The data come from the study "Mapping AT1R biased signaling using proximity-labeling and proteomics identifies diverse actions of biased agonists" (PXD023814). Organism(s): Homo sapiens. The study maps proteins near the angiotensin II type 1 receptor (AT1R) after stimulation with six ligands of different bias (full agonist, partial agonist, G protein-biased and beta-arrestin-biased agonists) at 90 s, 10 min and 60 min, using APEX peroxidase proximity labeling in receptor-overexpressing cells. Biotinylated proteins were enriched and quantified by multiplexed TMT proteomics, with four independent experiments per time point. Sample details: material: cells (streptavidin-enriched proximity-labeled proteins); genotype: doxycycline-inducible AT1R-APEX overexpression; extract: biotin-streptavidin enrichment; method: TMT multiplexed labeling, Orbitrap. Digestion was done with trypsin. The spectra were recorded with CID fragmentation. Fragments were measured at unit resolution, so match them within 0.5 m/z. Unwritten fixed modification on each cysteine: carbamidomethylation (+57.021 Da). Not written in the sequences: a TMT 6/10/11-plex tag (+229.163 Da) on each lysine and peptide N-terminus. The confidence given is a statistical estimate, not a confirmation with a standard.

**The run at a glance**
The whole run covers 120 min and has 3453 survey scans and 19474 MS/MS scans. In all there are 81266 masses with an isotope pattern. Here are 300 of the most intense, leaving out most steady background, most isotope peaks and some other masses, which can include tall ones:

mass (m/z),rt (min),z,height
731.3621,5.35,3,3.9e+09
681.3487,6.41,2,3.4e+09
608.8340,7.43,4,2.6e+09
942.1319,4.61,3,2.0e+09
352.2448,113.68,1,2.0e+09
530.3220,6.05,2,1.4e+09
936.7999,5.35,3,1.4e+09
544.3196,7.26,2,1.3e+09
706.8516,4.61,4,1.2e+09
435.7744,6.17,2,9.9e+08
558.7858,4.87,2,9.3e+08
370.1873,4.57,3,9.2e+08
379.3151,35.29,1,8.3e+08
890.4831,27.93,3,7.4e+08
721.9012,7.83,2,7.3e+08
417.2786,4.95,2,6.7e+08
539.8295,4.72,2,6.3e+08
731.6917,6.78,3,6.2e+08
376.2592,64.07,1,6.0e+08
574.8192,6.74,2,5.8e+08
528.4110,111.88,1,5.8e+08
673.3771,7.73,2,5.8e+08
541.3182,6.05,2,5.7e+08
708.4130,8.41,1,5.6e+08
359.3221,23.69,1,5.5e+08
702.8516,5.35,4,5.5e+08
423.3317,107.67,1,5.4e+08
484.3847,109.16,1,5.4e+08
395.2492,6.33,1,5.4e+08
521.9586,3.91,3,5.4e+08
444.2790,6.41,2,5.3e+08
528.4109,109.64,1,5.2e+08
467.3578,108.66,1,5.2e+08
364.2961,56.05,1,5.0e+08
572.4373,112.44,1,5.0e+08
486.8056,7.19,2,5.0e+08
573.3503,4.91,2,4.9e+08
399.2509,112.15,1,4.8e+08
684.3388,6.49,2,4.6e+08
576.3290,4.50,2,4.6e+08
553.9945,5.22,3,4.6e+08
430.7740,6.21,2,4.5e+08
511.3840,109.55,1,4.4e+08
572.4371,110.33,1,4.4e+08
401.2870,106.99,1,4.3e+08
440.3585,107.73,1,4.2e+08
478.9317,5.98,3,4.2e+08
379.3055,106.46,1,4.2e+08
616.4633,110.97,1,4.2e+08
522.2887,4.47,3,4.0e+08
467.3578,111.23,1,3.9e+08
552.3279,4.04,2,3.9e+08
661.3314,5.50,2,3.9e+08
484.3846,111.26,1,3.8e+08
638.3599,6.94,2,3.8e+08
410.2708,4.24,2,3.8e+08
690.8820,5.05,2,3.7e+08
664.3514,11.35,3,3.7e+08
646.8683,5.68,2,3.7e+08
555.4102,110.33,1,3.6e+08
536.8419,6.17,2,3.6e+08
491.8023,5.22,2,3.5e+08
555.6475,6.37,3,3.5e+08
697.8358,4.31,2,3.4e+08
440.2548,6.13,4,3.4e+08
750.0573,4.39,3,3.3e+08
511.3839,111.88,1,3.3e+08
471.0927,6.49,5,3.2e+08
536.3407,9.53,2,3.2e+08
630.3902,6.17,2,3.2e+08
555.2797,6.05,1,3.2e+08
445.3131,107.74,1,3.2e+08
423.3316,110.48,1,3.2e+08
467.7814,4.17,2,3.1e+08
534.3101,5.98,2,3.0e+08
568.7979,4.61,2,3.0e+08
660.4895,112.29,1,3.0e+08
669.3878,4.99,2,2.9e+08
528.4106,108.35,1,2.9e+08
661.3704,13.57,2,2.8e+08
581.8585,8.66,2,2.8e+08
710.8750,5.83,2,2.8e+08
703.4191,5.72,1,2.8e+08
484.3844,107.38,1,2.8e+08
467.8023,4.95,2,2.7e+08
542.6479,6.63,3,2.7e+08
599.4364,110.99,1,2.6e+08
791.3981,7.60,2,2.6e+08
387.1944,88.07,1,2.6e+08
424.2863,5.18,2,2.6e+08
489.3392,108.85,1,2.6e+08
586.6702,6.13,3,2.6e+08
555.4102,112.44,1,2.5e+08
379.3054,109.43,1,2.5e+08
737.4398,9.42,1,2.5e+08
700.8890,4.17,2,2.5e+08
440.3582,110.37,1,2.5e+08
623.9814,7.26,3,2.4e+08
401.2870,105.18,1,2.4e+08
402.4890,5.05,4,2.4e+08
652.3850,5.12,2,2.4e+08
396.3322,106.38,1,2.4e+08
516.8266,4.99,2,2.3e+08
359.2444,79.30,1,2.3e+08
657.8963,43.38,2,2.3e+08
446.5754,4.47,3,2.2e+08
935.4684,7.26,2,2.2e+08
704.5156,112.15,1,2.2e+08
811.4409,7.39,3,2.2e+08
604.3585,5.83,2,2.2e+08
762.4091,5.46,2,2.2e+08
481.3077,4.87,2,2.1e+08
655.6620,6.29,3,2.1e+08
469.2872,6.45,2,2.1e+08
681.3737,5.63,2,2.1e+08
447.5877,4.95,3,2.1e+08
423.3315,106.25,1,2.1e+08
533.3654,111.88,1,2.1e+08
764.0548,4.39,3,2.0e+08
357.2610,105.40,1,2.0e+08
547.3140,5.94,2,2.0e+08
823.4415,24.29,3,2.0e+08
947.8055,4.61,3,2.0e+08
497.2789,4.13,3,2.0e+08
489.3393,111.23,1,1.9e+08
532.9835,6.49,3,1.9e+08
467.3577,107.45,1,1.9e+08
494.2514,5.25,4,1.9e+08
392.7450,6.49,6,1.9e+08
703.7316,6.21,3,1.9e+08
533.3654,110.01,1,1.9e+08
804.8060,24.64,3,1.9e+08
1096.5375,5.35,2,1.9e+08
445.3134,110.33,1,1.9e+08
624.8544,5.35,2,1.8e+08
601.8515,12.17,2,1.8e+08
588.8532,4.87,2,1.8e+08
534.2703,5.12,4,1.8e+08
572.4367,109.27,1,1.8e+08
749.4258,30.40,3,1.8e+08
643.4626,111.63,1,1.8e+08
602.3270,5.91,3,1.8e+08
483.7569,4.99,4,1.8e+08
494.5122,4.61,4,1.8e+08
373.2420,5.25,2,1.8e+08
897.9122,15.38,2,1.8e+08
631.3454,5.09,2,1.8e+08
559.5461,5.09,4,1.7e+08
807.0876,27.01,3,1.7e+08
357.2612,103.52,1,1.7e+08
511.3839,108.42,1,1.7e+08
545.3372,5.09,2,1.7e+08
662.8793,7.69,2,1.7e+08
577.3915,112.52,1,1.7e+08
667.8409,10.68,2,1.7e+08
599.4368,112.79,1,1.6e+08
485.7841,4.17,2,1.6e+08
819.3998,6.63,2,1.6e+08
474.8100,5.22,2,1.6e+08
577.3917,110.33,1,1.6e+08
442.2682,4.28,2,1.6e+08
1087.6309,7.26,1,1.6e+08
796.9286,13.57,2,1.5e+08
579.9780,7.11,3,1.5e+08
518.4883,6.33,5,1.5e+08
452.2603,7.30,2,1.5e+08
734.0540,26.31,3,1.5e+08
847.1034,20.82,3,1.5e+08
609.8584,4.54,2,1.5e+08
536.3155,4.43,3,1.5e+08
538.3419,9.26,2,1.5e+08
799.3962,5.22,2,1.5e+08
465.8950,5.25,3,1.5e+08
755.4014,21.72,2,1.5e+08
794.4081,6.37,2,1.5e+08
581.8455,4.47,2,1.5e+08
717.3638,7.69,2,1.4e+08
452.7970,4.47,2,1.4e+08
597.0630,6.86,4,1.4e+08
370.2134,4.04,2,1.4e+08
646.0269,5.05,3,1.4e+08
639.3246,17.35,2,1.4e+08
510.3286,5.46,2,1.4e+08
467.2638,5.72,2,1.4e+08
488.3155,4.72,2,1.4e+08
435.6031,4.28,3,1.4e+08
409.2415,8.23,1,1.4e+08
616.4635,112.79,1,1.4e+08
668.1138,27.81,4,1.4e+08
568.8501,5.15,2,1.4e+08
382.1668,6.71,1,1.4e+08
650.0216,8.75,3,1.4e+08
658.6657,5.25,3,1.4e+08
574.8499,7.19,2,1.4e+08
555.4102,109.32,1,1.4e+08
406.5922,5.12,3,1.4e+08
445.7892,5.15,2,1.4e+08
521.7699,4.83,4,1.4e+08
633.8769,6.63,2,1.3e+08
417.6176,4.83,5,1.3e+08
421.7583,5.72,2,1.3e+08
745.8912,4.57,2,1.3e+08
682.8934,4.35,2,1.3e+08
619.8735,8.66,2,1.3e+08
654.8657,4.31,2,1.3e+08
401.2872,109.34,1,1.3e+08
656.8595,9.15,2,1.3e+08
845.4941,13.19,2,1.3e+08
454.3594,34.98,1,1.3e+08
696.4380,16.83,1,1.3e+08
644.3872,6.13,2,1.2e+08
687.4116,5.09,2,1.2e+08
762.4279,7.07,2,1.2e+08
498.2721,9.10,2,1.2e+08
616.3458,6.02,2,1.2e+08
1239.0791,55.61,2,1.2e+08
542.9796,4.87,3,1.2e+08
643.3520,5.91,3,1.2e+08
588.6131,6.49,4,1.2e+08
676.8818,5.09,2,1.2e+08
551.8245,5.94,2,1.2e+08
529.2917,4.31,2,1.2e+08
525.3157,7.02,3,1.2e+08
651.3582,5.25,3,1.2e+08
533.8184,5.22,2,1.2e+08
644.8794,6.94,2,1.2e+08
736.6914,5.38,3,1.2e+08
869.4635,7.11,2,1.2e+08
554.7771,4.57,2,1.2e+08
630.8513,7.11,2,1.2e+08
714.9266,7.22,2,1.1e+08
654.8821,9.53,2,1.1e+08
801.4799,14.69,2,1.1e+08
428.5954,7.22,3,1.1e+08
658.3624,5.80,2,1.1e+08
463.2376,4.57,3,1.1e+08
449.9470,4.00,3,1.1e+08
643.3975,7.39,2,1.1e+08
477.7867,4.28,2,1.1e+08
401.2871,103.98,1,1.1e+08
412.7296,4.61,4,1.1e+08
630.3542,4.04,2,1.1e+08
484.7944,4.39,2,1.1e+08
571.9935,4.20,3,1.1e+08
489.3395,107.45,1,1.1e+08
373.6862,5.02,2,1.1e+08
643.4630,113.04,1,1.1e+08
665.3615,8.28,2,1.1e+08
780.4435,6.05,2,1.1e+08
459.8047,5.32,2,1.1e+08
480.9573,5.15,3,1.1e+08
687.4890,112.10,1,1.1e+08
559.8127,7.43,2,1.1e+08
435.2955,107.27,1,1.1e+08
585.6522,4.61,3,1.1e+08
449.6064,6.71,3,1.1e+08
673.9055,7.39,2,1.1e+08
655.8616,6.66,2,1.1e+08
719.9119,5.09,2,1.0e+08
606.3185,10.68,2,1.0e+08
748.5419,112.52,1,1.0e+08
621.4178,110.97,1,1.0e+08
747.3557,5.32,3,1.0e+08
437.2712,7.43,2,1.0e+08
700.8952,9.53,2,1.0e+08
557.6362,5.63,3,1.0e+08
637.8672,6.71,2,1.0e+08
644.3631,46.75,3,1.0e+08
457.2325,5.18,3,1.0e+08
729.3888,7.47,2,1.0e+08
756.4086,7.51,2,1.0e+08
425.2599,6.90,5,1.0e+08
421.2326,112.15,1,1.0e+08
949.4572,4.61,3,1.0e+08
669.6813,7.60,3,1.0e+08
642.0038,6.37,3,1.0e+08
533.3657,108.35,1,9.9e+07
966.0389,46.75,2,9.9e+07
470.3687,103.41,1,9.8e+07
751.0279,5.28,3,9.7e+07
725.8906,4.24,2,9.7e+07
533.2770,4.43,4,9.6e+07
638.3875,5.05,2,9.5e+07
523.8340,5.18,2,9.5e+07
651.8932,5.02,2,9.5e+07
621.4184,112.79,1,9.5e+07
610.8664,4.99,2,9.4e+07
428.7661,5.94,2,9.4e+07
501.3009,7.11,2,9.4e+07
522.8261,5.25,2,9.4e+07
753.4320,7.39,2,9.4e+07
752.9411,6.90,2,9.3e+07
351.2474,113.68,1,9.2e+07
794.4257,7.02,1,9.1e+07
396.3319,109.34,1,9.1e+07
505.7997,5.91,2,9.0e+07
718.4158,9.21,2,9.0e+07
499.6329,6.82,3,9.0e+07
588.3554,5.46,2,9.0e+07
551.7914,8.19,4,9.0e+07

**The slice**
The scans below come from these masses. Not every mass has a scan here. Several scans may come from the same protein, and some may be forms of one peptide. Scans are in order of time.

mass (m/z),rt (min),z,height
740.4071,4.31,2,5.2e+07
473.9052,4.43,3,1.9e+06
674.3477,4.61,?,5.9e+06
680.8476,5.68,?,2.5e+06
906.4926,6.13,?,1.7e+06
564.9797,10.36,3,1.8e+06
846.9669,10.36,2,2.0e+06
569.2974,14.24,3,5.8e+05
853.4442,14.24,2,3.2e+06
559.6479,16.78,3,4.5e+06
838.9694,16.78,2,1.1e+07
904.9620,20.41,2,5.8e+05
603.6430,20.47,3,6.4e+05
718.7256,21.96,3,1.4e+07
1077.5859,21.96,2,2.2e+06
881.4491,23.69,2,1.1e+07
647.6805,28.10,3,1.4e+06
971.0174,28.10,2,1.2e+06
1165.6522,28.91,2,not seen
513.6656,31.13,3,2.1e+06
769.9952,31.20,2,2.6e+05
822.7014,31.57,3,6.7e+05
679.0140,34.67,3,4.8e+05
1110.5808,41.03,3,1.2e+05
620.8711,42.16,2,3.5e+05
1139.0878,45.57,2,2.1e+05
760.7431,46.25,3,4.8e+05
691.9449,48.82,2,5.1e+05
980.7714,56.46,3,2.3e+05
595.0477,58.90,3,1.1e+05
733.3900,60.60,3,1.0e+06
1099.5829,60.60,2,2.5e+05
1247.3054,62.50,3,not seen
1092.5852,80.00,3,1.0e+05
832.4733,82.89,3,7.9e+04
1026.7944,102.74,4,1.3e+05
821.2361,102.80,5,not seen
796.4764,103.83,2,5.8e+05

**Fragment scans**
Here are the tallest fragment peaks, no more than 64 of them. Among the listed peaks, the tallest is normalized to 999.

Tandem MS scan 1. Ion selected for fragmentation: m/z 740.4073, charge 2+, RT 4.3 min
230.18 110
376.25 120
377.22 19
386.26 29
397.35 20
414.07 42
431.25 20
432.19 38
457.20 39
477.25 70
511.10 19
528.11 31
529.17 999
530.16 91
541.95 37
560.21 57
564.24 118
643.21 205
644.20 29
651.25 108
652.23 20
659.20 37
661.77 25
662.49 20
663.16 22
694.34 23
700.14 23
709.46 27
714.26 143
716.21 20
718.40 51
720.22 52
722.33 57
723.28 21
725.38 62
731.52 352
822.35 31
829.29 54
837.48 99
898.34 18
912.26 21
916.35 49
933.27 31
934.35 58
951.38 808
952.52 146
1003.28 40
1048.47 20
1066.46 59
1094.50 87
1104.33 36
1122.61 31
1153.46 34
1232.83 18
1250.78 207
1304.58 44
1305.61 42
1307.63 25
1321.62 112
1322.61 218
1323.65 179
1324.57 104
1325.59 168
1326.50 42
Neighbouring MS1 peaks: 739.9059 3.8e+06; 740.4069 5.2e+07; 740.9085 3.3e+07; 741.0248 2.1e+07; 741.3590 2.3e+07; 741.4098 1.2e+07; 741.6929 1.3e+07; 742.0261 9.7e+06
Peaks accounted for: y1 +K 376.25, y2 +T 477.25, y3 +S 564.24, y4 +S 651.25, y6 +VS 837.48, y7 +N 951.38, y8 +D 1066.46, y9 +S 1153.46, b2 +PS 414.07, b3 +D 529.17, b4 +N 643.21, b6 +VS 829.29, b7 +S 916.35, b8 +S 1003.28, b9 +T 1104.33, y5-18 720.22, y7-17 934.35, y8-18 1048.47, b3-18 511.10, b5-17 725.38, b7-18 898.34, a2 386.26, a5 714.26, prec-18^2+ 731.52, y1 isotope 377.22, b3 isotope 530.16, b4 isotope 644.20, y4 isotope 652.23, y7 isotope 952.52
Call: PSDNVSSSTK, 0.99
Source protein: Type-1 angiotensin II receptor (AGTR1, P30556)

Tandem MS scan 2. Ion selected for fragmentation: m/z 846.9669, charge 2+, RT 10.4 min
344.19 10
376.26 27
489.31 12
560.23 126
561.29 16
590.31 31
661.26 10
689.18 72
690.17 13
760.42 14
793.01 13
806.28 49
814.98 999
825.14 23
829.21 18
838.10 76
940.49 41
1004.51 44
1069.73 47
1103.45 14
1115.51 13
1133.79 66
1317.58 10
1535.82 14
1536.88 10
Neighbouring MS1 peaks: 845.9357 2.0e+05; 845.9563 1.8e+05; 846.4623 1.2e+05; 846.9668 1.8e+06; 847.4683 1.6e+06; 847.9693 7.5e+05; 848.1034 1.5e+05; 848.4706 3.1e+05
Peaks accounted for: y1 +K 376.26, y2 +L 489.31, y3 +T 590.31, y7 1004.51, b1 +N 344.19, b3 +TD 560.23, b4 +E 689.18, b8 1103.45, b10 +TL 1317.58, prec-18^2+ 838.10, b3 isotope 561.29, b4 isotope 690.17
Call: NTDEPM[Oxidation]GITLK, 0.99
Source protein: Peripheral plasma membrane protein CASK (CASK, O14936)

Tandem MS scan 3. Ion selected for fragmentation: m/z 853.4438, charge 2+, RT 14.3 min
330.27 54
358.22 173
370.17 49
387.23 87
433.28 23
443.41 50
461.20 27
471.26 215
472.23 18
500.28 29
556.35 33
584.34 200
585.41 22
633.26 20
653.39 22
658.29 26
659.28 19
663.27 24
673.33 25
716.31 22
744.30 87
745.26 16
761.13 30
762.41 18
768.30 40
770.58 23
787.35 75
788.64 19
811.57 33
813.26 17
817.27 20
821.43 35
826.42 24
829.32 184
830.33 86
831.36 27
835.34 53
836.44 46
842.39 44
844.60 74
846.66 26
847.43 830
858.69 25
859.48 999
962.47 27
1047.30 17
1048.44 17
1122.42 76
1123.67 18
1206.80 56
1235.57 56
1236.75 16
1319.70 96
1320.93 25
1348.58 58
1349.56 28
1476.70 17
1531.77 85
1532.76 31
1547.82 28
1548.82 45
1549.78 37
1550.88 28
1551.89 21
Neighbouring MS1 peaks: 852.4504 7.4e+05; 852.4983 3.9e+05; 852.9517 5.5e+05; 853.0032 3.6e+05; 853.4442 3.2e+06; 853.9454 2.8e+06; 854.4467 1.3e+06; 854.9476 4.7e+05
Peaks accounted for: y3 +PDR 387.23, y4 +I 500.28, y5 +Y 663.27, y7 +PS 847.43, y8 +D 962.47, y9 +C 1122.42, y10 +I 1235.57, y11 +L 1348.58, b1 +Q 358.22, b2 +L 471.26, b3 +I 584.34, b4 +C 744.30, b5 +D 859.48, b9 1319.70, b11 +PD 1531.77, y3-17 370.17, y7-18 829.32, b5-17 842.39, a1 330.27, a2 443.41, a3 556.35, prec-18^2+ 844.60, b2 isotope 472.23, b3 isotope 585.41, b4 isotope 745.26, y7-18 isotope 830.33, y10 isotope 1236.75, y11 isotope 1349.56, b11 isotope 1532.76
Call: QLICDPSYIPDR, 0.99
Source protein: Rab GDP dissociation inhibitor alpha (GDI1, P31150)

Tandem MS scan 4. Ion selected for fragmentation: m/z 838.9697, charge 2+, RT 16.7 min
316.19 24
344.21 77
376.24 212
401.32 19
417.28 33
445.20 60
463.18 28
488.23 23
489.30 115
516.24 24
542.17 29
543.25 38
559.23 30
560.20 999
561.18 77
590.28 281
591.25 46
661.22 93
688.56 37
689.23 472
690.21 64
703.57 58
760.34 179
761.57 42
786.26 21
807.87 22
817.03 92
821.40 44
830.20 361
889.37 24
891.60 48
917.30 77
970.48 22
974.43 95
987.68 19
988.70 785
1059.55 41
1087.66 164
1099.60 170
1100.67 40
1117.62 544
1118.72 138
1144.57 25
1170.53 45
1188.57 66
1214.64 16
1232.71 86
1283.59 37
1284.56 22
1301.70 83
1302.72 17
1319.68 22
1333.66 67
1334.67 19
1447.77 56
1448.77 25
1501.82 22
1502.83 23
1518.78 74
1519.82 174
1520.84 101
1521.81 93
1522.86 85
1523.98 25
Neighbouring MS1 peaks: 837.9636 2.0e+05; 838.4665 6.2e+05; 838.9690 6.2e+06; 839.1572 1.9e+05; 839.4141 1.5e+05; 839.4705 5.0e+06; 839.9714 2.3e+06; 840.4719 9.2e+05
Compared with scan 2, the neutral mass is about 15.99 Da lighter. The peaks in common include that scan's b1, b3, b4, y1, y2 and y3. Moved by the same mass: scan 2's b8 to 1087.66, b10 to 1301.70, y7 to 988.70.
Peaks accounted for: y1 +K 376.24, y2 +L 489.30, y3 +T 590.28, y4 +I 703.57, y5 +G 760.34, y6 +M 891.60, y7 +P 988.70, y8 +E 1117.62, y8^2+ 559.23, y9 +D 1232.71, y10 +T 1333.66, b1 +N 344.21, b2 +T 445.20, b3 +D 560.20, b4 +E 689.23, b5 +P 786.26, b6 +M 917.30, b7 +G 974.43, b8 +I 1087.66, b9 +T 1188.57, b10 +L 1301.70, y7-18 970.48, y8-18 1099.60, y9-18 1214.64, b3-18 542.17, b3-17 543.25, b9-18 1170.53, b10-18 1283.59, a1 316.19, a2 417.28, a4 661.22, a6 889.37, a8 1059.55, prec-18^2+ 830.20, b3 isotope 561.18, y3 isotope 591.25, b4 isotope 690.21, y8 isotope 1118.72, b10 isotope 1302.72, y10 isotope 1334.67
Call: NTDEPMGITLK, 0.99
Source protein: Peripheral plasma membrane protein CASK (CASK, O14936)

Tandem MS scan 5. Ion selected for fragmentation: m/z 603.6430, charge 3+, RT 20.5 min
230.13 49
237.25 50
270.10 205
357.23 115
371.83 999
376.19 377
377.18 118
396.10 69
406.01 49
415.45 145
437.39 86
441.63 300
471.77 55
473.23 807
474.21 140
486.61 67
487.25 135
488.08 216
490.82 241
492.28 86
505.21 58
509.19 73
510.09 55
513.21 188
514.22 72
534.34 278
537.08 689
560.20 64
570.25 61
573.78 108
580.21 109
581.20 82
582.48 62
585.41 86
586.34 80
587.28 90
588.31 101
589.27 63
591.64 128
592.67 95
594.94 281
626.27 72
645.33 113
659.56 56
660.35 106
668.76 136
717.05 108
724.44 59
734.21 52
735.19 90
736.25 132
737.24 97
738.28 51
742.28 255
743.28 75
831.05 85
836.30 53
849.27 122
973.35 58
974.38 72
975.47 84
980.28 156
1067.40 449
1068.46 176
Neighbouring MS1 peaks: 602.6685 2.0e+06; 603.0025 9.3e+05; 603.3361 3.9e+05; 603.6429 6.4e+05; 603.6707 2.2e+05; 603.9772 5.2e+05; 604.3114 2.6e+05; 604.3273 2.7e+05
Peaks accounted for: y1 +K 376.19, y2 +P 473.23, y2^2+ 237.25, y3 +D 588.31, y4 +G 645.33, y5 +P 742.28, y5^2+ 371.83, y6^2+ +S 415.45, y9^2+ +LDM 594.94, b2 +FD 492.28, b4 +EL 734.21, b5 +D 849.27, b6 +M 980.28, b6^2+ 490.82, b7 +S 1067.40, b7^2+ 534.34, b10^2+ +PGD 668.76, y3-18 570.25, y7-18^2+ 471.77, b8-18^2+ 573.78, y11^2+ or b11^2+ 717.05, y5 isotope 743.28, b7 isotope 1068.46
Call: FDELDMSPGDPK, 0.99
Source protein: TBC1 domain family member 10A (TBC1D10A, Q9BXI6)

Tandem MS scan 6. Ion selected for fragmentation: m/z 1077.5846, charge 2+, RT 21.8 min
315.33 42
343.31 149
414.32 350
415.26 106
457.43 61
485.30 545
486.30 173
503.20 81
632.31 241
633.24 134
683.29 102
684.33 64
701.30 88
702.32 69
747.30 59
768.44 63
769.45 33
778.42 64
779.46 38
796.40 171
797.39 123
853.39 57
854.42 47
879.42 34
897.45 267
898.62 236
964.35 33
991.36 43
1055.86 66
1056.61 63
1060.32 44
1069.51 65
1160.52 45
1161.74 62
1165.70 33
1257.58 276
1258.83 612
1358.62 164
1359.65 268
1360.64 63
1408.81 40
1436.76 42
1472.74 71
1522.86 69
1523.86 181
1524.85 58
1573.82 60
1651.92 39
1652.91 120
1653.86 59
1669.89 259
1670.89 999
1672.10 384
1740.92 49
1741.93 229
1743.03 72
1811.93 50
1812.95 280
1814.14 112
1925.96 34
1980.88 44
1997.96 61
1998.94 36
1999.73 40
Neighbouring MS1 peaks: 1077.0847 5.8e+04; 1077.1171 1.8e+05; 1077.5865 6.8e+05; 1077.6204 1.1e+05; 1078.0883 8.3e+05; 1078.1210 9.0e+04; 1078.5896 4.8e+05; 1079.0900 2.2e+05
Peaks accounted for: y4 503.20, y5 +E 632.31, y6 +D 747.30, y10 1160.52, y11 +P 1257.58, y12 +T 1358.62, y15 +PTI 1669.89, y16 +A 1740.92, y17 +A 1811.93, b1 +I 343.31, b2 +A 414.32, b3 +A 485.30, b5 +PT 683.29, b6 +I 796.40, b7 +T 897.45, b13 1522.86, y15-17 1652.91, b6-18 778.42, b7-18 879.42, a1 315.33, a3 457.43, a6 768.44, b2 isotope 415.26, b3 isotope 486.30, b6-18 isotope 779.46, y15-17 isotope 1653.86
Call: IAAPTITPGLNEDESLQR, 0.99
Source protein: Peripheral plasma membrane protein CASK (CASK, O14936)

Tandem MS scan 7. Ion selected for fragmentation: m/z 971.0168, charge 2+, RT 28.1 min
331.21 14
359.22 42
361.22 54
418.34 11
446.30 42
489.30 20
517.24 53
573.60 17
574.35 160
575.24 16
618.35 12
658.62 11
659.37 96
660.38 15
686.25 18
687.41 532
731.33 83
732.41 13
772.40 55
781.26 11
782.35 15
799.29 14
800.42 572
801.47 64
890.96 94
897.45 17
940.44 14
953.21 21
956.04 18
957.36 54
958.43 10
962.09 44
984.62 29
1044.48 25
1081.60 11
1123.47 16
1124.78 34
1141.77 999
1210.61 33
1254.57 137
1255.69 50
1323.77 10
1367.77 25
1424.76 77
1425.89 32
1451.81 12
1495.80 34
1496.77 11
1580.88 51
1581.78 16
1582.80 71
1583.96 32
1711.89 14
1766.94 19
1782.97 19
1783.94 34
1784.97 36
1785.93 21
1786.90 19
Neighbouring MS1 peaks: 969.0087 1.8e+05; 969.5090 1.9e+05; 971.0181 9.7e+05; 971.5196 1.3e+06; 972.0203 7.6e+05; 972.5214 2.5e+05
Peaks accounted for: y2 +WR 361.22, y4 +QE 618.35, y5 +L 731.33, y7 +PE 957.36, y8 +S 1044.48, y9 +P 1141.77, y10 +I 1254.57, y11 +L 1367.77, y12 +G 1424.76, y13 +A 1495.80, y14 +S 1582.80, b1 +E 359.22, b2 +S 446.30, b3 +A 517.24, b4 +G 574.35, b5 +L 687.41, b6 +I 800.42, b8 +PS 984.62, b9 +P 1081.60, b10 +E 1210.61, b11 +L 1323.77, b12 +Q 1451.81, b13 +E 1580.88, b14 +W 1766.94, a1 331.21, a3 489.30, a5 659.37, a6 772.40, prec-18^2+ 962.09, b4 isotope 575.24, y5 isotope 732.41, b6 isotope 801.47, y7 isotope 958.43, y10 isotope 1255.69, y12 isotope 1425.89, y13 isotope 1496.77, b13 isotope 1581.78, y14 isotope 1583.96
Call: ESAGLIPSPELQEWR, 0.99
Source protein: 55 kDa erythrocyte membrane protein (MPP1, Q00013)

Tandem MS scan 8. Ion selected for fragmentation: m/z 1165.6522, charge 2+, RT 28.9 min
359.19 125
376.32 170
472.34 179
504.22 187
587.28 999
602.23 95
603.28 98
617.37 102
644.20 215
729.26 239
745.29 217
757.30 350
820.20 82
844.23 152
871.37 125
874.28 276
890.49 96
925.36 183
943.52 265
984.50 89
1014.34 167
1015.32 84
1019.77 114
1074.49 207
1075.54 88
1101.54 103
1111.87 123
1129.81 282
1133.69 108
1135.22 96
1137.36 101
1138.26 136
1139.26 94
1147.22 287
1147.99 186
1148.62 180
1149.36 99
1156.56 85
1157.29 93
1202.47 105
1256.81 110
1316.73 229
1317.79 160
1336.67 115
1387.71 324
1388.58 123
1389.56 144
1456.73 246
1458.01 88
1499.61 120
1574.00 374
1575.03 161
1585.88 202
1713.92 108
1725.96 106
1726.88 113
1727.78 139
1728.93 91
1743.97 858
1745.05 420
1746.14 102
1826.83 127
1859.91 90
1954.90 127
Peaks accounted for: y1 +K 376.32, y2 +Q 504.22, y3 +L 617.37, y4 +Q 745.29, y5 +E 874.28, y7 +TV 1074.49, y8 +Q 1202.47, y9 +N 1316.73, y10 +A 1387.71, y12 +SV 1574.00, y14 +GI 1743.97, b1 +E 359.19, b2 +I 472.34, b3 +N[Deamidated] 587.28, b4 +G 644.20, b5 +I 757.30, b7 +SV 943.52, b8 +A 1014.34, b10 +NQ 1256.81, b12 +TV 1456.73, b13 +E 1585.88, b14 +Q 1713.92, b15 +L 1826.83, b16 +Q 1954.90, y14-18 1725.96, b7-18 925.36, a5 729.26, b6 or y13^2+ 844.23, prec-18^2+ 1156.56, b8 isotope 1015.32, y7 isotope 1075.54, y9 isotope 1317.79, y10 isotope 1388.58, y12 isotope 1575.03, y14-18 isotope 1726.88, y14 isotope 1745.05
Call: EIN[Deamidated]GISVANQTVEQLQK, 0.98
Source protein: Peripheral plasma membrane protein CASK (CASK, O14936)

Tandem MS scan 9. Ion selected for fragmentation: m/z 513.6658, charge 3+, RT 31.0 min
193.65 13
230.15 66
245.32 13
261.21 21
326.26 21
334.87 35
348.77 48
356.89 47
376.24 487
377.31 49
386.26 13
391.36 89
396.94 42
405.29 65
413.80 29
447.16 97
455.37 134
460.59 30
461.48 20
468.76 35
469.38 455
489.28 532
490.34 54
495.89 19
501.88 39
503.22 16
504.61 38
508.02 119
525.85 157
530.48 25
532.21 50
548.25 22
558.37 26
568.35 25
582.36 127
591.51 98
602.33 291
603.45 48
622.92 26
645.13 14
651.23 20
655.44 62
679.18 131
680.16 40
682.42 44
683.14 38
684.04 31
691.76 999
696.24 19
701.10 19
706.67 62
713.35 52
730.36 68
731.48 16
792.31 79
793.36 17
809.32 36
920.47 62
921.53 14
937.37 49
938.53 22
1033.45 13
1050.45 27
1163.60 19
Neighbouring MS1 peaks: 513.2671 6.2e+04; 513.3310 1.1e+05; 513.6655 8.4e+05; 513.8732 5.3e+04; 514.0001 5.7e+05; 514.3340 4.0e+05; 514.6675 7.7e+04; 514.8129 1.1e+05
Peaks accounted for: y1 +K 376.24, y2 +L 489.28, y3 +L 602.33, y4 +Q 730.36, b3^2+ +RYF 348.77, b4 +L 809.32, b4^2+ 405.29, b5 +Q 937.37, b5^2+ 469.38, b6 +L 1050.45, b6^2+ 525.85, b7 +L 1163.60, b7^2+ 582.36, y4-17 713.35, b2-17 532.21, b3-17 679.18, b4-17 792.31, b5-17 920.47, y1 isotope 377.31, y2 isotope 490.34, y3 isotope 603.45, b3-17 isotope 680.16, y4 isotope 731.48, b4-17 isotope 793.36, b5-17 isotope 921.53, b5 isotope 938.53
Call: RYFLQLLK, 0.99
Source protein: Type-1 angiotensin II receptor (AGTR1, P30556)

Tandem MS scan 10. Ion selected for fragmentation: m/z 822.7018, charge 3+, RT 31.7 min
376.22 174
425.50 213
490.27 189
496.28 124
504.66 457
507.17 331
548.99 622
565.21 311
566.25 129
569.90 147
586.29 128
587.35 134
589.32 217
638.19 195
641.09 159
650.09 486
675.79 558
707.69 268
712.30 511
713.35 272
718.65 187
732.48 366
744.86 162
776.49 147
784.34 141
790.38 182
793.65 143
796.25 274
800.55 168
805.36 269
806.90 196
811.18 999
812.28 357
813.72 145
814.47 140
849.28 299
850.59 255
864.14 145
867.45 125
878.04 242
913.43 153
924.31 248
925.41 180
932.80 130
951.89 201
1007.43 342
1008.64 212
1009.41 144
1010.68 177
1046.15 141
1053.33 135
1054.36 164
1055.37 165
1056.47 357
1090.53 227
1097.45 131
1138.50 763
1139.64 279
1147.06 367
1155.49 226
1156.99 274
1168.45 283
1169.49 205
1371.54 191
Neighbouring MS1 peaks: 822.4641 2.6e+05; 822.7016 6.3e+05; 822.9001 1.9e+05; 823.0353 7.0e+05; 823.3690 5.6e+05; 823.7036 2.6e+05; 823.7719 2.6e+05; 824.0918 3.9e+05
Peaks accounted for: y4 565.21, y5 +F 712.30, y6 +H 849.28, y10^2+ 650.09, y11^2+ +D 707.69, b5 811.18, b6 +I 924.31, b7 +E 1053.33, b8 +D 1168.45, b13^2+ 878.04, y4 isotope 566.25, y5 isotope 713.35, b5 isotope 812.28, b6 isotope 925.41, b8 isotope 1169.49
Call: FGDFDIEDSDSCHFNYLR, 0.99
Source protein: Discoidin, CUB and LCCL domain-containing protein 2 (DCBLD2, Q96PD2)

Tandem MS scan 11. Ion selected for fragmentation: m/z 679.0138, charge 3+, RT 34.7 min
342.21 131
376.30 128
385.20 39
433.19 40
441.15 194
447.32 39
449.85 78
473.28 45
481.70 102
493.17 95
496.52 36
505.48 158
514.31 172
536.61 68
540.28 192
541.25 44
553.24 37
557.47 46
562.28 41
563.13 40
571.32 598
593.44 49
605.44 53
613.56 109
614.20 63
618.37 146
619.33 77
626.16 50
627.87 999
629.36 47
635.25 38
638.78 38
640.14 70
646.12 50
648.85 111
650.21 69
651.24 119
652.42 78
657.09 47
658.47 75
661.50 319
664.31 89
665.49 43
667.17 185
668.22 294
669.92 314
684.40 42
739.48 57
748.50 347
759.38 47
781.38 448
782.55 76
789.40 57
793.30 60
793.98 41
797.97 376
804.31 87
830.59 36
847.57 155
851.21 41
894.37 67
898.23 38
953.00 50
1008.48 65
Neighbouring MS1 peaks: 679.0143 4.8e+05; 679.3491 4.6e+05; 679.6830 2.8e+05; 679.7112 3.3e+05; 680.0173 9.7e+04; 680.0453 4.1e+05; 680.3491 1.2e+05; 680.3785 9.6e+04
Peaks accounted for: y2 +WH 342.21, y3 +V 441.15, y4 +V 540.28, y5 +Q 668.22, y6 +L 781.38, y8 +NL 1008.48, b6^2+ 514.31, b7^2+ +N 571.32, b8^2+ +L 627.87, b9^2+ +L 684.40, b10^2+ +Q 748.50, b11^2+ +V 797.97, b12^2+ +V 847.57, y5-17 651.24, y4 isotope 541.25, y6 isotope 782.55
Call: HLCEEENLLQVVWH, 0.99
Source protein: Exocyst complex component 1 (EXOC1, Q9NV70)

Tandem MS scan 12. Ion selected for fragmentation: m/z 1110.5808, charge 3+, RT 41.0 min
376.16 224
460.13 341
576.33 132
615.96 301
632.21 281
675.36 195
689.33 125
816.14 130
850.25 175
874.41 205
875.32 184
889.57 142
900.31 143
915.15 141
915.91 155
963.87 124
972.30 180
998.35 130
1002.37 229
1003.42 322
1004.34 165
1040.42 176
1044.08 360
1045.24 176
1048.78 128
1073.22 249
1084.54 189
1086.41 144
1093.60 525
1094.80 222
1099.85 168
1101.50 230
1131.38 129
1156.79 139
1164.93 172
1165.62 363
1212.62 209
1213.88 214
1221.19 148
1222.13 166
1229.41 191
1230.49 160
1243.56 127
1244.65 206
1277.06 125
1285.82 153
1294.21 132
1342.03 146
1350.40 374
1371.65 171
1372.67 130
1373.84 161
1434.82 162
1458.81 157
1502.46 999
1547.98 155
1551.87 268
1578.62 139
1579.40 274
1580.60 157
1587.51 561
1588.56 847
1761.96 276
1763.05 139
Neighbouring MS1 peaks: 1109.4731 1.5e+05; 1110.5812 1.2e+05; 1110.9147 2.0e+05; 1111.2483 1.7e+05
Peaks accounted for: y8 889.57, y11 +LQL 1243.56, y14^2+ +EEE 816.14, y24^3+ 900.31, y26^3+ +SE 972.30, b4 632.21, b6 +LE 874.41, b8 +QA 1073.22, b9 +R 1229.41, b14^2+ 850.25, b15^2+ +E 915.15, b17^2+ +EE 1044.08, b20^2+ +LQL 1221.19, b22^2+ +QL 1342.03, b27^2+ 1578.62, y9 or b7 1002.37, y21^2+ or b19^2+ 1164.93, b9 isotope 1230.49
Call: VSSELEQARPQTSGEEELQLQLALAMSR, 0.90
Source protein: Epsin-2 (EPN2, O95208)

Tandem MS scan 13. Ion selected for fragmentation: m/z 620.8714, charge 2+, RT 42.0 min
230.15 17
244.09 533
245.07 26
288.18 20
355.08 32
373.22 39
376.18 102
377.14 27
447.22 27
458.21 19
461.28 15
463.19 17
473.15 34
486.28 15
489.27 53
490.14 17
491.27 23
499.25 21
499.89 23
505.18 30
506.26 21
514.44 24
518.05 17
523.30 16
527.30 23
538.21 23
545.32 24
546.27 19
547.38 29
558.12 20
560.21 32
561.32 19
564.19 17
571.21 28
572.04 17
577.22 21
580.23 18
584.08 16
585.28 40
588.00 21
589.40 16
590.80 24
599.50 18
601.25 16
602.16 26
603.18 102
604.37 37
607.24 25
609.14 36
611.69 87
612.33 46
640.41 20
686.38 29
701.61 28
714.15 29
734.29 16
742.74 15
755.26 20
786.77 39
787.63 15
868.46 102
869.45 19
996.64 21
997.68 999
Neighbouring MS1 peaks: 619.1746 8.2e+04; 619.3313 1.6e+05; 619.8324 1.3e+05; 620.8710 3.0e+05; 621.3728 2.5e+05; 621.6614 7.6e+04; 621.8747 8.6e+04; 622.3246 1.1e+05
Peaks accounted for: y2 +PQ 244.09, y3 +E 373.22, b3 +IAI 527.30, b6 +LDI 868.46, b7 +E 997.68, y3-18 355.08, a3 499.25, prec-18^2+ 611.69, b6 isotope 869.45
Call: IAILDIEPQ, 0.95
Source protein: 55 kDa erythrocyte membrane protein (MPP1, Q00013)

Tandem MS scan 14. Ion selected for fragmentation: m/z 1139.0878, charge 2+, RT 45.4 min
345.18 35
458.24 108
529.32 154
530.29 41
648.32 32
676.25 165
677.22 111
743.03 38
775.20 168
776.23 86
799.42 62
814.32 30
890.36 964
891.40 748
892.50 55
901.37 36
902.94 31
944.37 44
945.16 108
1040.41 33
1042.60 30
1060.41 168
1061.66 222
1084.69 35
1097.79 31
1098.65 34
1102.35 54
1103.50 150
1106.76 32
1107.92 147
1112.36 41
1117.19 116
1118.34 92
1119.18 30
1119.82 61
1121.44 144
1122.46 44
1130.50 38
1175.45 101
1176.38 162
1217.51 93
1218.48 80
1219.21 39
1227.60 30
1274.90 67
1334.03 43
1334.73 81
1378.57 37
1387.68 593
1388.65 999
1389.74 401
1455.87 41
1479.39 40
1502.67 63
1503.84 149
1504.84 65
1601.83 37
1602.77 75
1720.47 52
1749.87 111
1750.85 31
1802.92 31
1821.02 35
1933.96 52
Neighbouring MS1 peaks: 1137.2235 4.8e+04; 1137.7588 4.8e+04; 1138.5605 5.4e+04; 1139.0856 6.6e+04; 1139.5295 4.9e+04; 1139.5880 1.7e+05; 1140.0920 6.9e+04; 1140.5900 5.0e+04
Peaks accounted for: y7 799.42, y9 +CT 1060.41, y10 +D 1175.45, y12 +PD 1387.68, y13 +D 1502.67, y14 +V 1601.83, b1 +D 345.18, b2 +L 458.24, b3 +A 529.32, b4 +F 676.25, b5 +V 775.20, b6 +D 890.36, b8 +PD 1102.35, b9 +D 1217.51, y9-18 1042.60, a4 648.32, b3 isotope 530.29, b5 isotope 776.23, b9 isotope 1218.48
Call: DLAFVDPDDCTPLLTVTR, 0.99
Source protein: Metal transporter CNNM1 (CNNM1, Q9NRU3)

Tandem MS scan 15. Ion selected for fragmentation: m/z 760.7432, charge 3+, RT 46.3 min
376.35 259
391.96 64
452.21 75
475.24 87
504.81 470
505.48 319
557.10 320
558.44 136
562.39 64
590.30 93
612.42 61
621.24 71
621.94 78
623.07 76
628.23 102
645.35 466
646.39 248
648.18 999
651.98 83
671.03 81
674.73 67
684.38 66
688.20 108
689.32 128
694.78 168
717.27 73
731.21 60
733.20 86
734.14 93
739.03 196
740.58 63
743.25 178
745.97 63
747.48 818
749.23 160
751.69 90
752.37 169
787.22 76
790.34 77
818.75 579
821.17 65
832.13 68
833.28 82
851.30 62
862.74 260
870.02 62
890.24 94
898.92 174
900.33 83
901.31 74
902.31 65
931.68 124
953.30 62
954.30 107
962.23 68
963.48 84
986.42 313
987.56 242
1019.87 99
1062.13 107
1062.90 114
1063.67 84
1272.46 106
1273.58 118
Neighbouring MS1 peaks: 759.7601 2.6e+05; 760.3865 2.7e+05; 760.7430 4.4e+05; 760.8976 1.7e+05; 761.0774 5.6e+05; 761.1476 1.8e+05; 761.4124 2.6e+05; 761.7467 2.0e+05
Peaks accounted for: y1 +K 376.35, y2 +V 475.24, y4 +GL 645.35, y5^2+ +D[Cation:Na] 391.96, y7^2+ +PE 504.81, y8^2+ +D 562.39, y11^2+ +FPE 749.23, y13^2+ +NI 862.74, b3 +LVD 557.10, b6 +NIF 931.68, b9 +PED 1272.46, b12^2+ +PED[Cation:Na] 818.75, b15^2+ +GLV 953.30, y4 isotope 646.39
Call: LVDNIFPEDPEDGLVK and a sodium ion in place of a proton (+21.982 Da), position not fixed by the fragments, 0.90
Source protein: Protein EFR3 homolog B (EFR3B, Q9Y2G0)

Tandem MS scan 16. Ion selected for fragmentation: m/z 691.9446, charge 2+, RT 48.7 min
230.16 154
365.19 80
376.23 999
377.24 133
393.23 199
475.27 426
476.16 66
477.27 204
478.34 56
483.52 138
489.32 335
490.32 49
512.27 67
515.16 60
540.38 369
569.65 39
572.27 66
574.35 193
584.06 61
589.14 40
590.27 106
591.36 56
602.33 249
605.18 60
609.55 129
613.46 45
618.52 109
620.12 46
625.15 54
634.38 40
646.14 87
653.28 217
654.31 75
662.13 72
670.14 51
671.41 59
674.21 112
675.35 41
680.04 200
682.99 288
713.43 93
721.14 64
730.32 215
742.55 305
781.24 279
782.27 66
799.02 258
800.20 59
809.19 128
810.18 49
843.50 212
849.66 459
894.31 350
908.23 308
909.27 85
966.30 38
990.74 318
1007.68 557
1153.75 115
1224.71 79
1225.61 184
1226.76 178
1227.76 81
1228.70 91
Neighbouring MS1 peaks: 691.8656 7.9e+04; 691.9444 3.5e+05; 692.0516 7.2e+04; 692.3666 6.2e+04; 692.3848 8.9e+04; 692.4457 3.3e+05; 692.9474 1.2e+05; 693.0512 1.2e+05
Compared with scan 9, the neutral mass is about 156.10 Da lighter. Shared peaks include that scan's y1, y2, y3 and y4. Moved by the same mass: scan 9's b4 to 653.28 (b3 here), b5 to 781.24 (b4 here), b6 to 894.31 (b5 here), b7 to 1007.68 (b6 here).
Peaks accounted for: y1 +K 376.23, y2 +L 489.32, y3 +L 602.33, y4 +Q 730.32, y5 +L 843.50, y6 +F 990.74, b1 +Y 393.23, b2 +F 540.38, b3 +L 653.28, b4 +Q 781.24, b5 +L 894.31, b6 +L 1007.68, y4-17 713.43, a1 365.19, a2 512.27, a3 625.15, prec-18^2+ 682.99, y1 isotope 377.24, y2 isotope 490.32, b3 isotope 654.31, b4 isotope 782.27
Call: YFLQLLK, 0.99
Source protein: Type-1 angiotensin II receptor (AGTR1, P30556)

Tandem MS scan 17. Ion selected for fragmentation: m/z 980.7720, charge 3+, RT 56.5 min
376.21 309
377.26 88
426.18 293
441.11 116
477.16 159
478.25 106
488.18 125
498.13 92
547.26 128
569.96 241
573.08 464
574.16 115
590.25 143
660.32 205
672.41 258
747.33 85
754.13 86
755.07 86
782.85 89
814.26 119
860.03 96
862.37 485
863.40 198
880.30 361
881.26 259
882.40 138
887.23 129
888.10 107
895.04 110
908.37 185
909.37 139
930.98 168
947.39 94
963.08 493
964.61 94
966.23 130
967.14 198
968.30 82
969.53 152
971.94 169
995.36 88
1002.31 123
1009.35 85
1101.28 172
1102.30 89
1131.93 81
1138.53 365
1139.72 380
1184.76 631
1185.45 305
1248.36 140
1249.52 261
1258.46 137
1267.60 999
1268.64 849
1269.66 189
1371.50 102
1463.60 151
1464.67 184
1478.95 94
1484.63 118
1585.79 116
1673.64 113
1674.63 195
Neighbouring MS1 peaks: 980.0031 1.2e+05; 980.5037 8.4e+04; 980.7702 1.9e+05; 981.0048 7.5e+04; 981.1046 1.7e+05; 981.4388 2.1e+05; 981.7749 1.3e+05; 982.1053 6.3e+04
Peaks accounted for: y4 573.08, y7 +SQV 887.23, y14 1673.64, b3 +FVA 547.26, b4 +I 660.32, b5 +S 747.33, b6 +D 862.37, b8 +LY 1138.53, b9 +E 1267.60, b15^2+ 963.08, b19^2+ 1184.76, y4 isotope 574.16, b6 isotope 863.40, b9 isotope 1268.64
Call: FVAISDLYEPIDDGCESQVFCSC, 0.99
Source protein: Rab GDP dissociation inhibitor alpha (GDI1, P31150)

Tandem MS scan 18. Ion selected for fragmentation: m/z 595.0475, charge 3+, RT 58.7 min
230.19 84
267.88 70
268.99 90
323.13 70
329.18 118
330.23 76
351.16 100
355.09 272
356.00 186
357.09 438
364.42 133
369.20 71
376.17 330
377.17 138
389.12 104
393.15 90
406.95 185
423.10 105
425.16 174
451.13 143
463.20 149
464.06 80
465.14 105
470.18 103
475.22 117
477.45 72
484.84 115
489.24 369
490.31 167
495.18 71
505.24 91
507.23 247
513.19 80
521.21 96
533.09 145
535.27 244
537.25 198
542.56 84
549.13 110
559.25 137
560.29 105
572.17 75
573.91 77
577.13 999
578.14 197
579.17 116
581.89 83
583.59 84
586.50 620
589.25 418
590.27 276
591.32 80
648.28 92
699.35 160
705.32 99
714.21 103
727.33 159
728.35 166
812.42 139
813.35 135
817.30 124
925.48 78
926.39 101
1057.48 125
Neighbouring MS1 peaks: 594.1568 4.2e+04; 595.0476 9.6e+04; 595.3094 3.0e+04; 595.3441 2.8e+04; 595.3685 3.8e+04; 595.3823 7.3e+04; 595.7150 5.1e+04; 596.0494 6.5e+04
Peaks accounted for: y1 +K 376.17, y2 +L 489.24, y3 +T 590.27, y4 +H 727.33, y11^2+ 728.35, b1 +V 329.18, b6 812.42, b6^2+ 406.95, b7 +I 925.48, b7^2+ 463.20, y3-18 572.17, b5 or y10^2+ 699.35, prec-18^3+ 589.25, y3 isotope 591.32
Call: VGTVLLIMHTLK, 0.99
Source protein: Lipopolysaccharide-responsive and beige-like anchor protein (LRBA, P50851)

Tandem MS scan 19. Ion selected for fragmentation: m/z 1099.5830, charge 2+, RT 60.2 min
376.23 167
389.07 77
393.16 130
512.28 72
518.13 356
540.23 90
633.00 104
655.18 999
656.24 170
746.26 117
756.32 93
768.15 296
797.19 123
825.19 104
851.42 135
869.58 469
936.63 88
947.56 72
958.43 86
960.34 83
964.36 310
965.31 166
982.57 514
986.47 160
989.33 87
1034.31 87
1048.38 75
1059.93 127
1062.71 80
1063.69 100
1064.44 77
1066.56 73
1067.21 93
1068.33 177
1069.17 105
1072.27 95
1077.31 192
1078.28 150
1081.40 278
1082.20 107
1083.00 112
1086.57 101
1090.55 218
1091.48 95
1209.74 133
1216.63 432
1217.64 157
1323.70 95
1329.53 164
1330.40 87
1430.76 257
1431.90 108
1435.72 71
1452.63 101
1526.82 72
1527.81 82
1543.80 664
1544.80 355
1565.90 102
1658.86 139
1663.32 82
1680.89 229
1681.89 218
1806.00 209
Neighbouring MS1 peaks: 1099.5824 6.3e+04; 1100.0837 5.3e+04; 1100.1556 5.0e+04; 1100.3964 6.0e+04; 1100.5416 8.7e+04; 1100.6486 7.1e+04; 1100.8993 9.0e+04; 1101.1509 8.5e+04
Peaks accounted for: y3 +TIR 389.07, y4 +E 518.13, y6 +ID 746.26, y8 +NE 989.33, y10 +IN 1216.63, y11 +I 1329.53, y12 +T 1430.76, y13 +L 1543.80, y14 +D 1658.86, y15 +F 1806.00, b1 +Y 393.16, b2 +F 540.23, b3 +D 655.18, b5 +LT 869.58, b6 +I 982.57, b8 +IN 1209.74, b9 +N 1323.70, b10 +E 1452.63, b11 +I 1565.90, b12 +D 1680.89, y9-17 1086.57, y13-17 1526.82, b5-18 851.42, b6-18 964.36, b10-17 1435.72, a2 512.28, prec-18^2+ 1090.55, b3 isotope 656.24, b6-18 isotope 965.31, y10 isotope 1217.64, y11 isotope 1330.40, y12 isotope 1431.90, y13-17 isotope 1527.81, y13 isotope 1544.80, b12 isotope 1681.89
Call: YFDLTIINNEIDETIR, 0.99
Source protein: Peripheral plasma membrane protein CASK (CASK, O14936)

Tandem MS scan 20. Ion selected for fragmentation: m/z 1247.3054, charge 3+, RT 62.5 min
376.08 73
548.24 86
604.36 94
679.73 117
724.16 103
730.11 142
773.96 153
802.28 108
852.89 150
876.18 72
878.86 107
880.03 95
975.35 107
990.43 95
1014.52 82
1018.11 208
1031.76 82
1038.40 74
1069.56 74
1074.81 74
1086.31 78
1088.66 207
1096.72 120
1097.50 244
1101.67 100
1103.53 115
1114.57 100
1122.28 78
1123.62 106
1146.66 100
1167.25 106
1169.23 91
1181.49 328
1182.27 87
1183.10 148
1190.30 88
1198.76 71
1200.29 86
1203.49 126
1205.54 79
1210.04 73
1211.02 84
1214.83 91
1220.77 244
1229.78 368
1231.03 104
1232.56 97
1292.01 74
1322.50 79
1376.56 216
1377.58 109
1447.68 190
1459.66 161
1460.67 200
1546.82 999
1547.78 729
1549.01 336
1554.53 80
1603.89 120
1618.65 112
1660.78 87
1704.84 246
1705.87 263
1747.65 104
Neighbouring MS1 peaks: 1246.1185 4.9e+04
Peaks accounted for: y1 +K 376.08, y3 +DG 548.24, y11 1459.66, y16^2+ 1018.11, y19^2+ +VGT 1146.66, b7 975.35, b8 +Q 1103.53, b11 +SSV 1376.56, b12 +A 1447.68, b14 +VG 1603.89, b15 +T 1704.84, b15^2+ 852.89, y7-17 990.43, y12^2+ or b13^2+ 773.96, y18^2+ or b19^2+ 1097.50, y12 or b13 1546.82, b11 isotope 1377.58, b15 isotope 1705.87
Call: LMEDGTVQSSVAVGTPDYISPEILQAMEDGK at M+1, 0.90
Source protein: Serine/threonine-protein kinase MRCK alpha (CDC42BPA, Q5VT25)

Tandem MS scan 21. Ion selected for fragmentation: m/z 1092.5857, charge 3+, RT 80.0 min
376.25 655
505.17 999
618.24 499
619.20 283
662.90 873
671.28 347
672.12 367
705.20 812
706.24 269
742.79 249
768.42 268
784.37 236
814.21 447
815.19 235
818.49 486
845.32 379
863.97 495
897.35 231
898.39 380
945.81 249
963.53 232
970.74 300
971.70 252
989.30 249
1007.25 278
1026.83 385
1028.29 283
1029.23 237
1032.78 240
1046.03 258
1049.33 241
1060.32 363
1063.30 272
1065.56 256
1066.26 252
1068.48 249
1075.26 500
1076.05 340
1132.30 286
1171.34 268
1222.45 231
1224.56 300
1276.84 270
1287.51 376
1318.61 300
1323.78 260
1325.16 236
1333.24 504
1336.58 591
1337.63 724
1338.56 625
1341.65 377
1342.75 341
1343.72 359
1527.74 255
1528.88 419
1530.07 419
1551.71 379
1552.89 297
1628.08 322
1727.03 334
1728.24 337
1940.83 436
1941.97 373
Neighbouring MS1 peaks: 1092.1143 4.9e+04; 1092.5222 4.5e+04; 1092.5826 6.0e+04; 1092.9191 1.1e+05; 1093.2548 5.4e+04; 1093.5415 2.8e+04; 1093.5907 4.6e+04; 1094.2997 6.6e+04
Peaks accounted for: y1 +K 376.25, y2 +E 505.17, y3 +I 618.24, y4 +S 705.20, y5 +L 818.49, y8 +ECD 1222.45, y9 +N 1336.58, y17^2+ 1068.48, b5 671.28, b6 +L 784.37, b7 +L 897.35, b11 1341.65, b13 +GE 1527.74, b14^2+ +V 814.21, b15^2+ +V 863.97, b17^2+ +DV 970.74, b10-18 1224.56, b11-18 1323.78, y4 isotope 706.24, b11 isotope 1342.75
Call: VISAALLEDTVGEVVDVNECDLSIEK, 0.99
Source protein: Calmodulin-regulated spectrin-associated protein 1 (CAMSAP1, Q5T5Y3)

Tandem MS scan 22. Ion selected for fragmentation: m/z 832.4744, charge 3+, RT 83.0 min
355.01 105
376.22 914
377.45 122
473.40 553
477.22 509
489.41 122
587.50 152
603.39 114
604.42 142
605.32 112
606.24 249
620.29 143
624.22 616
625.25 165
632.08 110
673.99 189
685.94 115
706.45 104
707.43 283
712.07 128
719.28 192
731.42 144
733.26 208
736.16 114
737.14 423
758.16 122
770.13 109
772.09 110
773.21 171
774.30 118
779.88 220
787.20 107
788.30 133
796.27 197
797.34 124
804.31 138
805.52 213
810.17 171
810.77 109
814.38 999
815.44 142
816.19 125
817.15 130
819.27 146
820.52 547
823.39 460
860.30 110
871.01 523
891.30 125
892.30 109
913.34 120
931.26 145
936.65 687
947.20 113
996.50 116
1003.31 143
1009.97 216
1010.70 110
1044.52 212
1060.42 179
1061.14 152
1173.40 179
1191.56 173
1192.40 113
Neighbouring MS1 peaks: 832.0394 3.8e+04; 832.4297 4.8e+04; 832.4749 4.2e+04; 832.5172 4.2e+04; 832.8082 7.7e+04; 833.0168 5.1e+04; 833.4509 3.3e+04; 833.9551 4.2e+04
Peaks accounted for: y1 +K 376.22, y2 +T 477.22, y3 +F 624.22, y4 +L 737.14, b5 817.15, b6 +W 1003.31, b8 +AV 1173.40, b11^2+ +LQG 736.16, b12^2+ +S 779.88, b13^2+ +S 823.39, b15^2+ +LL 936.65, b16^2+ +F 1009.97, b17^2+ +T 1060.42, y3-18 606.24, y4-18 719.28, b13-18^2+ 814.38, b14-18^2+ 871.01
Call: NWLSSWAVLQGSSLLFTK, 0.90
Source protein: Rho GTPase-activating protein 12 (ARHGAP12, Q8IWW6)

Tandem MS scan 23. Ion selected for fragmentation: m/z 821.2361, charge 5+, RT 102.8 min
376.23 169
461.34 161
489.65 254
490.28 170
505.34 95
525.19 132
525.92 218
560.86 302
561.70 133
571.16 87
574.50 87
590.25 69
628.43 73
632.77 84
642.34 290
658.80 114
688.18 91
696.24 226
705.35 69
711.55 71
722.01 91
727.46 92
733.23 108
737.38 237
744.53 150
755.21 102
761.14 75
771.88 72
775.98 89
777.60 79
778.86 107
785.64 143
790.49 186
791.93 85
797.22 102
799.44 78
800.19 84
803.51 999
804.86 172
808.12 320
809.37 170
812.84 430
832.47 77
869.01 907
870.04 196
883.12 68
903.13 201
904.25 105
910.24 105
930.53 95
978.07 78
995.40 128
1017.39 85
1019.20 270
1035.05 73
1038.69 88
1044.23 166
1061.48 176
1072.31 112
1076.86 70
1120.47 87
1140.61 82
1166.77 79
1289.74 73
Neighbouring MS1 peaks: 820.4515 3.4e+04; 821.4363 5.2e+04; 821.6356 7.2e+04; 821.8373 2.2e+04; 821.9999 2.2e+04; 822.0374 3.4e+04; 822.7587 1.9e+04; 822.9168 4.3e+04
Peaks accounted for: y11^2+ 711.55, y23^3+ 903.13, y28^3+ 1061.48, b3 +CAL 574.50, b4 +Y 737.38, b5 +A 808.12, b9 1120.47, b9^2+ 560.86, b13^2+ 812.84, b5-18 790.49, b2 or b6^2+ 461.34, y14^2+ or b14^2+ 869.01
Call: CALYALGAAYLNLISQLTTVPAFCQHIHEVIETR, 0.90
Source protein: Protein EFR3 homolog B (EFR3B, Q9Y2G0)

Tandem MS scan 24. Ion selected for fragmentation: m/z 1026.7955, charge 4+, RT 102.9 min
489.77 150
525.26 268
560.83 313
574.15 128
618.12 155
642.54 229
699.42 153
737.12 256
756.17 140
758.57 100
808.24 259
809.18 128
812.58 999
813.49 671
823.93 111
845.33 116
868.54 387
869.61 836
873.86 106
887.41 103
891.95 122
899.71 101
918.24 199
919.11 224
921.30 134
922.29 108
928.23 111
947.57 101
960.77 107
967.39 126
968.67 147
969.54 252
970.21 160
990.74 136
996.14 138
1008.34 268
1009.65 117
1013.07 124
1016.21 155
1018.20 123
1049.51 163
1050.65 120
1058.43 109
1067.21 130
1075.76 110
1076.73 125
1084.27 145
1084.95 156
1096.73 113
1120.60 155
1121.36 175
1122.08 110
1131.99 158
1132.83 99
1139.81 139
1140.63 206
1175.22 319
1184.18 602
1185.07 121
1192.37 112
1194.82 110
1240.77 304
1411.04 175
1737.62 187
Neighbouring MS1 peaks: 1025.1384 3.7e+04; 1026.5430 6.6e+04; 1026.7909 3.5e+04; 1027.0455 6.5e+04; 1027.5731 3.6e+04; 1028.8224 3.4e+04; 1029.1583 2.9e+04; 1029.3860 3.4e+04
Peaks accounted for: y14 1737.62, y14^2+ 869.61, y16^2+ +TV 969.54, y18^2+ +LT 1076.73, y19^2+ +Q 1140.63, y20^2+ +S 1184.18, y21^2+ +I 1240.77, y24^2+ +LNL 1411.04, b3 +CAL 574.15, b4 +Y 737.12, b5 +A 808.24, b6 +L 921.30, b8 +GA 1049.51, b9 +A 1120.60, b9^2+ 560.83, b13^2+ 812.58, b5 isotope 809.18, b8 isotope 1050.65
Call: CALYALGAAYLNLISQLTTVPAFCQ[Deamidated]HIHEVIETR at M+1, 0.50; or CALYALGAAYLNLISQLTTVPAFCQHIHEVIETR at M+2, 0.25; or CALYALGAAYLN[Deamidated]LISQLTTVPAFCQHIHEVIETR at M+1, 0.10; or CALYALGAAYLNLISQ[Deamidated]LTTVPAFCQHIHEVIETR at M+1, 0.05
Deamidation and a 13C precursor both add about 1 Da.
Source protein: Protein EFR3 homolog B (EFR3B, Q9Y2G0)

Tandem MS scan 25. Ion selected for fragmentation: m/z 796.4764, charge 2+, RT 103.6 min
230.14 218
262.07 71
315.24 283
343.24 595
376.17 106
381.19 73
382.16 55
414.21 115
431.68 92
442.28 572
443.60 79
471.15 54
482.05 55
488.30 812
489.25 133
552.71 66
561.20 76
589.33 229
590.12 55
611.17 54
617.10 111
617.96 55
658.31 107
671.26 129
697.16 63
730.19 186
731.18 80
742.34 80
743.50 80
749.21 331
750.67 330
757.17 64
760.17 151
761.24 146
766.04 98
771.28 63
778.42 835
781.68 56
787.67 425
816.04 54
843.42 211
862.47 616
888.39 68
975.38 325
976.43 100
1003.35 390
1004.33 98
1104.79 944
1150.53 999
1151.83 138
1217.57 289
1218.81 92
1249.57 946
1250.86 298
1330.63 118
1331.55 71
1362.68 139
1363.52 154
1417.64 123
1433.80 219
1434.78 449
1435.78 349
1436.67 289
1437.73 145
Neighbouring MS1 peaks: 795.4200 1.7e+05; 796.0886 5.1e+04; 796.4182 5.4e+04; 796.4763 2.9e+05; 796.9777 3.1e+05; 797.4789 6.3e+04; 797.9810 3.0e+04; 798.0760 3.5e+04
Peaks accounted for: y2 +SR 262.07, y4 +LL 488.30, y5 +E 617.10, y6 +L 730.19, y7 +L 843.42, y8 +C 1003.35, y9 +F 1150.53, y10 +V 1249.57, b1 +L 343.24, b2 +V 442.28, b3 +F 589.33, b4 +C 749.21, b5 +L 862.47, b6 +L 975.38, b8 +EL 1217.57, b9 +L 1330.63, b10 +S 1417.64, y4-17 471.15, a1 315.24, a2 414.21, a3 561.20, prec-18^2+ 787.67, y4 isotope 489.25, y5 isotope 617.96, y6 isotope 731.18, b6 isotope 976.43, y8 isotope 1004.33, b9 isotope 1331.55
Call: LVFCLLELLSR, 0.99
Source protein: Gem-associated protein 5 (GEMIN5, Q8TEQ6)

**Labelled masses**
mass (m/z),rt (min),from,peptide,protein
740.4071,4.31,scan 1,PSDNVSSSTK,AGTR1
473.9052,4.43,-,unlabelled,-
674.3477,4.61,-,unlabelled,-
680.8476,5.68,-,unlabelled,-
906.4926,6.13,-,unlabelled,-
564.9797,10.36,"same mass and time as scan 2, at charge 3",NTDEPM[Oxidation]GITLK,CASK
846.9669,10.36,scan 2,NTDEPM[Oxidation]GITLK,CASK
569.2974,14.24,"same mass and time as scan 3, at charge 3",QLICDPSYIPDR,GDI1
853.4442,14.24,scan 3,QLICDPSYIPDR,GDI1
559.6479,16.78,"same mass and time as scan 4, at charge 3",NTDEPMGITLK,CASK
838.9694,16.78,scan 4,NTDEPMGITLK,CASK
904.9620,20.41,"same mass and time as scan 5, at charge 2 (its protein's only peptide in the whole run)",FDELDMSPGDPK,TBC1D10A (rests on one peptide)
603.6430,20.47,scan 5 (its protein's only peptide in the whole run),FDELDMSPGDPK,TBC1D10A (rests on one peptide)
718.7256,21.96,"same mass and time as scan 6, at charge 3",IAAPTITPGLNEDESLQR,CASK
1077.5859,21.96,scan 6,IAAPTITPGLNEDESLQR,CASK
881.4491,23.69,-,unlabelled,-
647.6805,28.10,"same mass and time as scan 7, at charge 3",ESAGLIPSPELQEWR,MPP1
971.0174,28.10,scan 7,ESAGLIPSPELQEWR,MPP1
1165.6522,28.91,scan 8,EIN[Deamidated]GISVANQTVEQLQK,CASK
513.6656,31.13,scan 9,RYFLQLLK,AGTR1
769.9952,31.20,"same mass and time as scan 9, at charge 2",RYFLQLLK,AGTR1
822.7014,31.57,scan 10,FGDFDIEDSDSCHFNYLR,DCBLD2
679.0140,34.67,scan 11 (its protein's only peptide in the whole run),HLCEEENLLQVVWH,EXOC1 (rests on one peptide)
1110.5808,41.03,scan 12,VSSELEQARPQTSGEEELQLQLALAMSR,EPN2
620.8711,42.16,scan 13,IAILDIEPQ,MPP1
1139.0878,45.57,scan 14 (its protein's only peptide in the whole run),DLAFVDPDDCTPLLTVTR,CNNM1 (rests on one peptide)
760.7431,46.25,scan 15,"LVDNIFPEDPEDGLVK, carrying a sodium ion in place of a proton (+21.982 Da) at an undetermined site",EFR3B
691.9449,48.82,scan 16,YFLQLLK,AGTR1
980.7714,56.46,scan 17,FVAISDLYEPIDDGCESQVFCSC,GDI1
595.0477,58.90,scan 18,VGTVLLIMHTLK,LRBA
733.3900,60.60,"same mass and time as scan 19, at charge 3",YFDLTIINNEIDETIR,CASK
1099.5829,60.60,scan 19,YFDLTIINNEIDETIR,CASK
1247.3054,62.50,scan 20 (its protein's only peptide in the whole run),LMEDGTVQSSVAVGTPDYISPEILQAMEDGK at M+1,CDC42BPA (rests on one peptide)
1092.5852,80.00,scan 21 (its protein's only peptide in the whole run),VISAALLEDTVGEVVDVNECDLSIEK,CAMSAP1 (rests on one peptide)
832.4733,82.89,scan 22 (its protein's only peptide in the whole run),NWLSSWAVLQGSSLLFTK,ARHGAP12 (rests on one peptide)
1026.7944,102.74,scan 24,CALYALGAAYLNLISQLTTVPAFCQ[Deamidated]HIHEVIETR at M+1 (uncertain),EFR3B
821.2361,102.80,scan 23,CALYALGAAYLNLISQLTTVPAFCQHIHEVIETR,EFR3B
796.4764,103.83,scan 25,LVFCLLELLSR,GEMIN5

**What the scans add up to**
- Scans 1, 9 and 16: 3 peptides of Type-1 angiotensin II receptor (AGTR1, P30556). These scans cover residues 311-318 and 341-350 of its 359 residues.
- Scans 2, 4, 6, 8 and 19: 4 peptides of Peripheral plasma membrane protein CASK (CASK, O14936). These scans cover residues 496-506, 538-554, 857-874 and 889-904 of its 926 residues.
- Scans 3 and 17: 2 peptides of Rab GDP dissociation inhibitor alpha (GDI1, P31150). These scans cover residues 279-290 and 380-402 of its 447 residues.
- Scans 7 and 13: 2 peptides of 55 kDa erythrocyte membrane protein (MPP1, Q00013). These scans cover residues 213-227 and 375-383 of its 466 residues.
- Scans 15, 23 and 24: 2 peptides of Protein EFR3 homolog B (EFR3B, Q9Y2G0). These scans cover residues 18-33 and 590-623 of its 817 residues.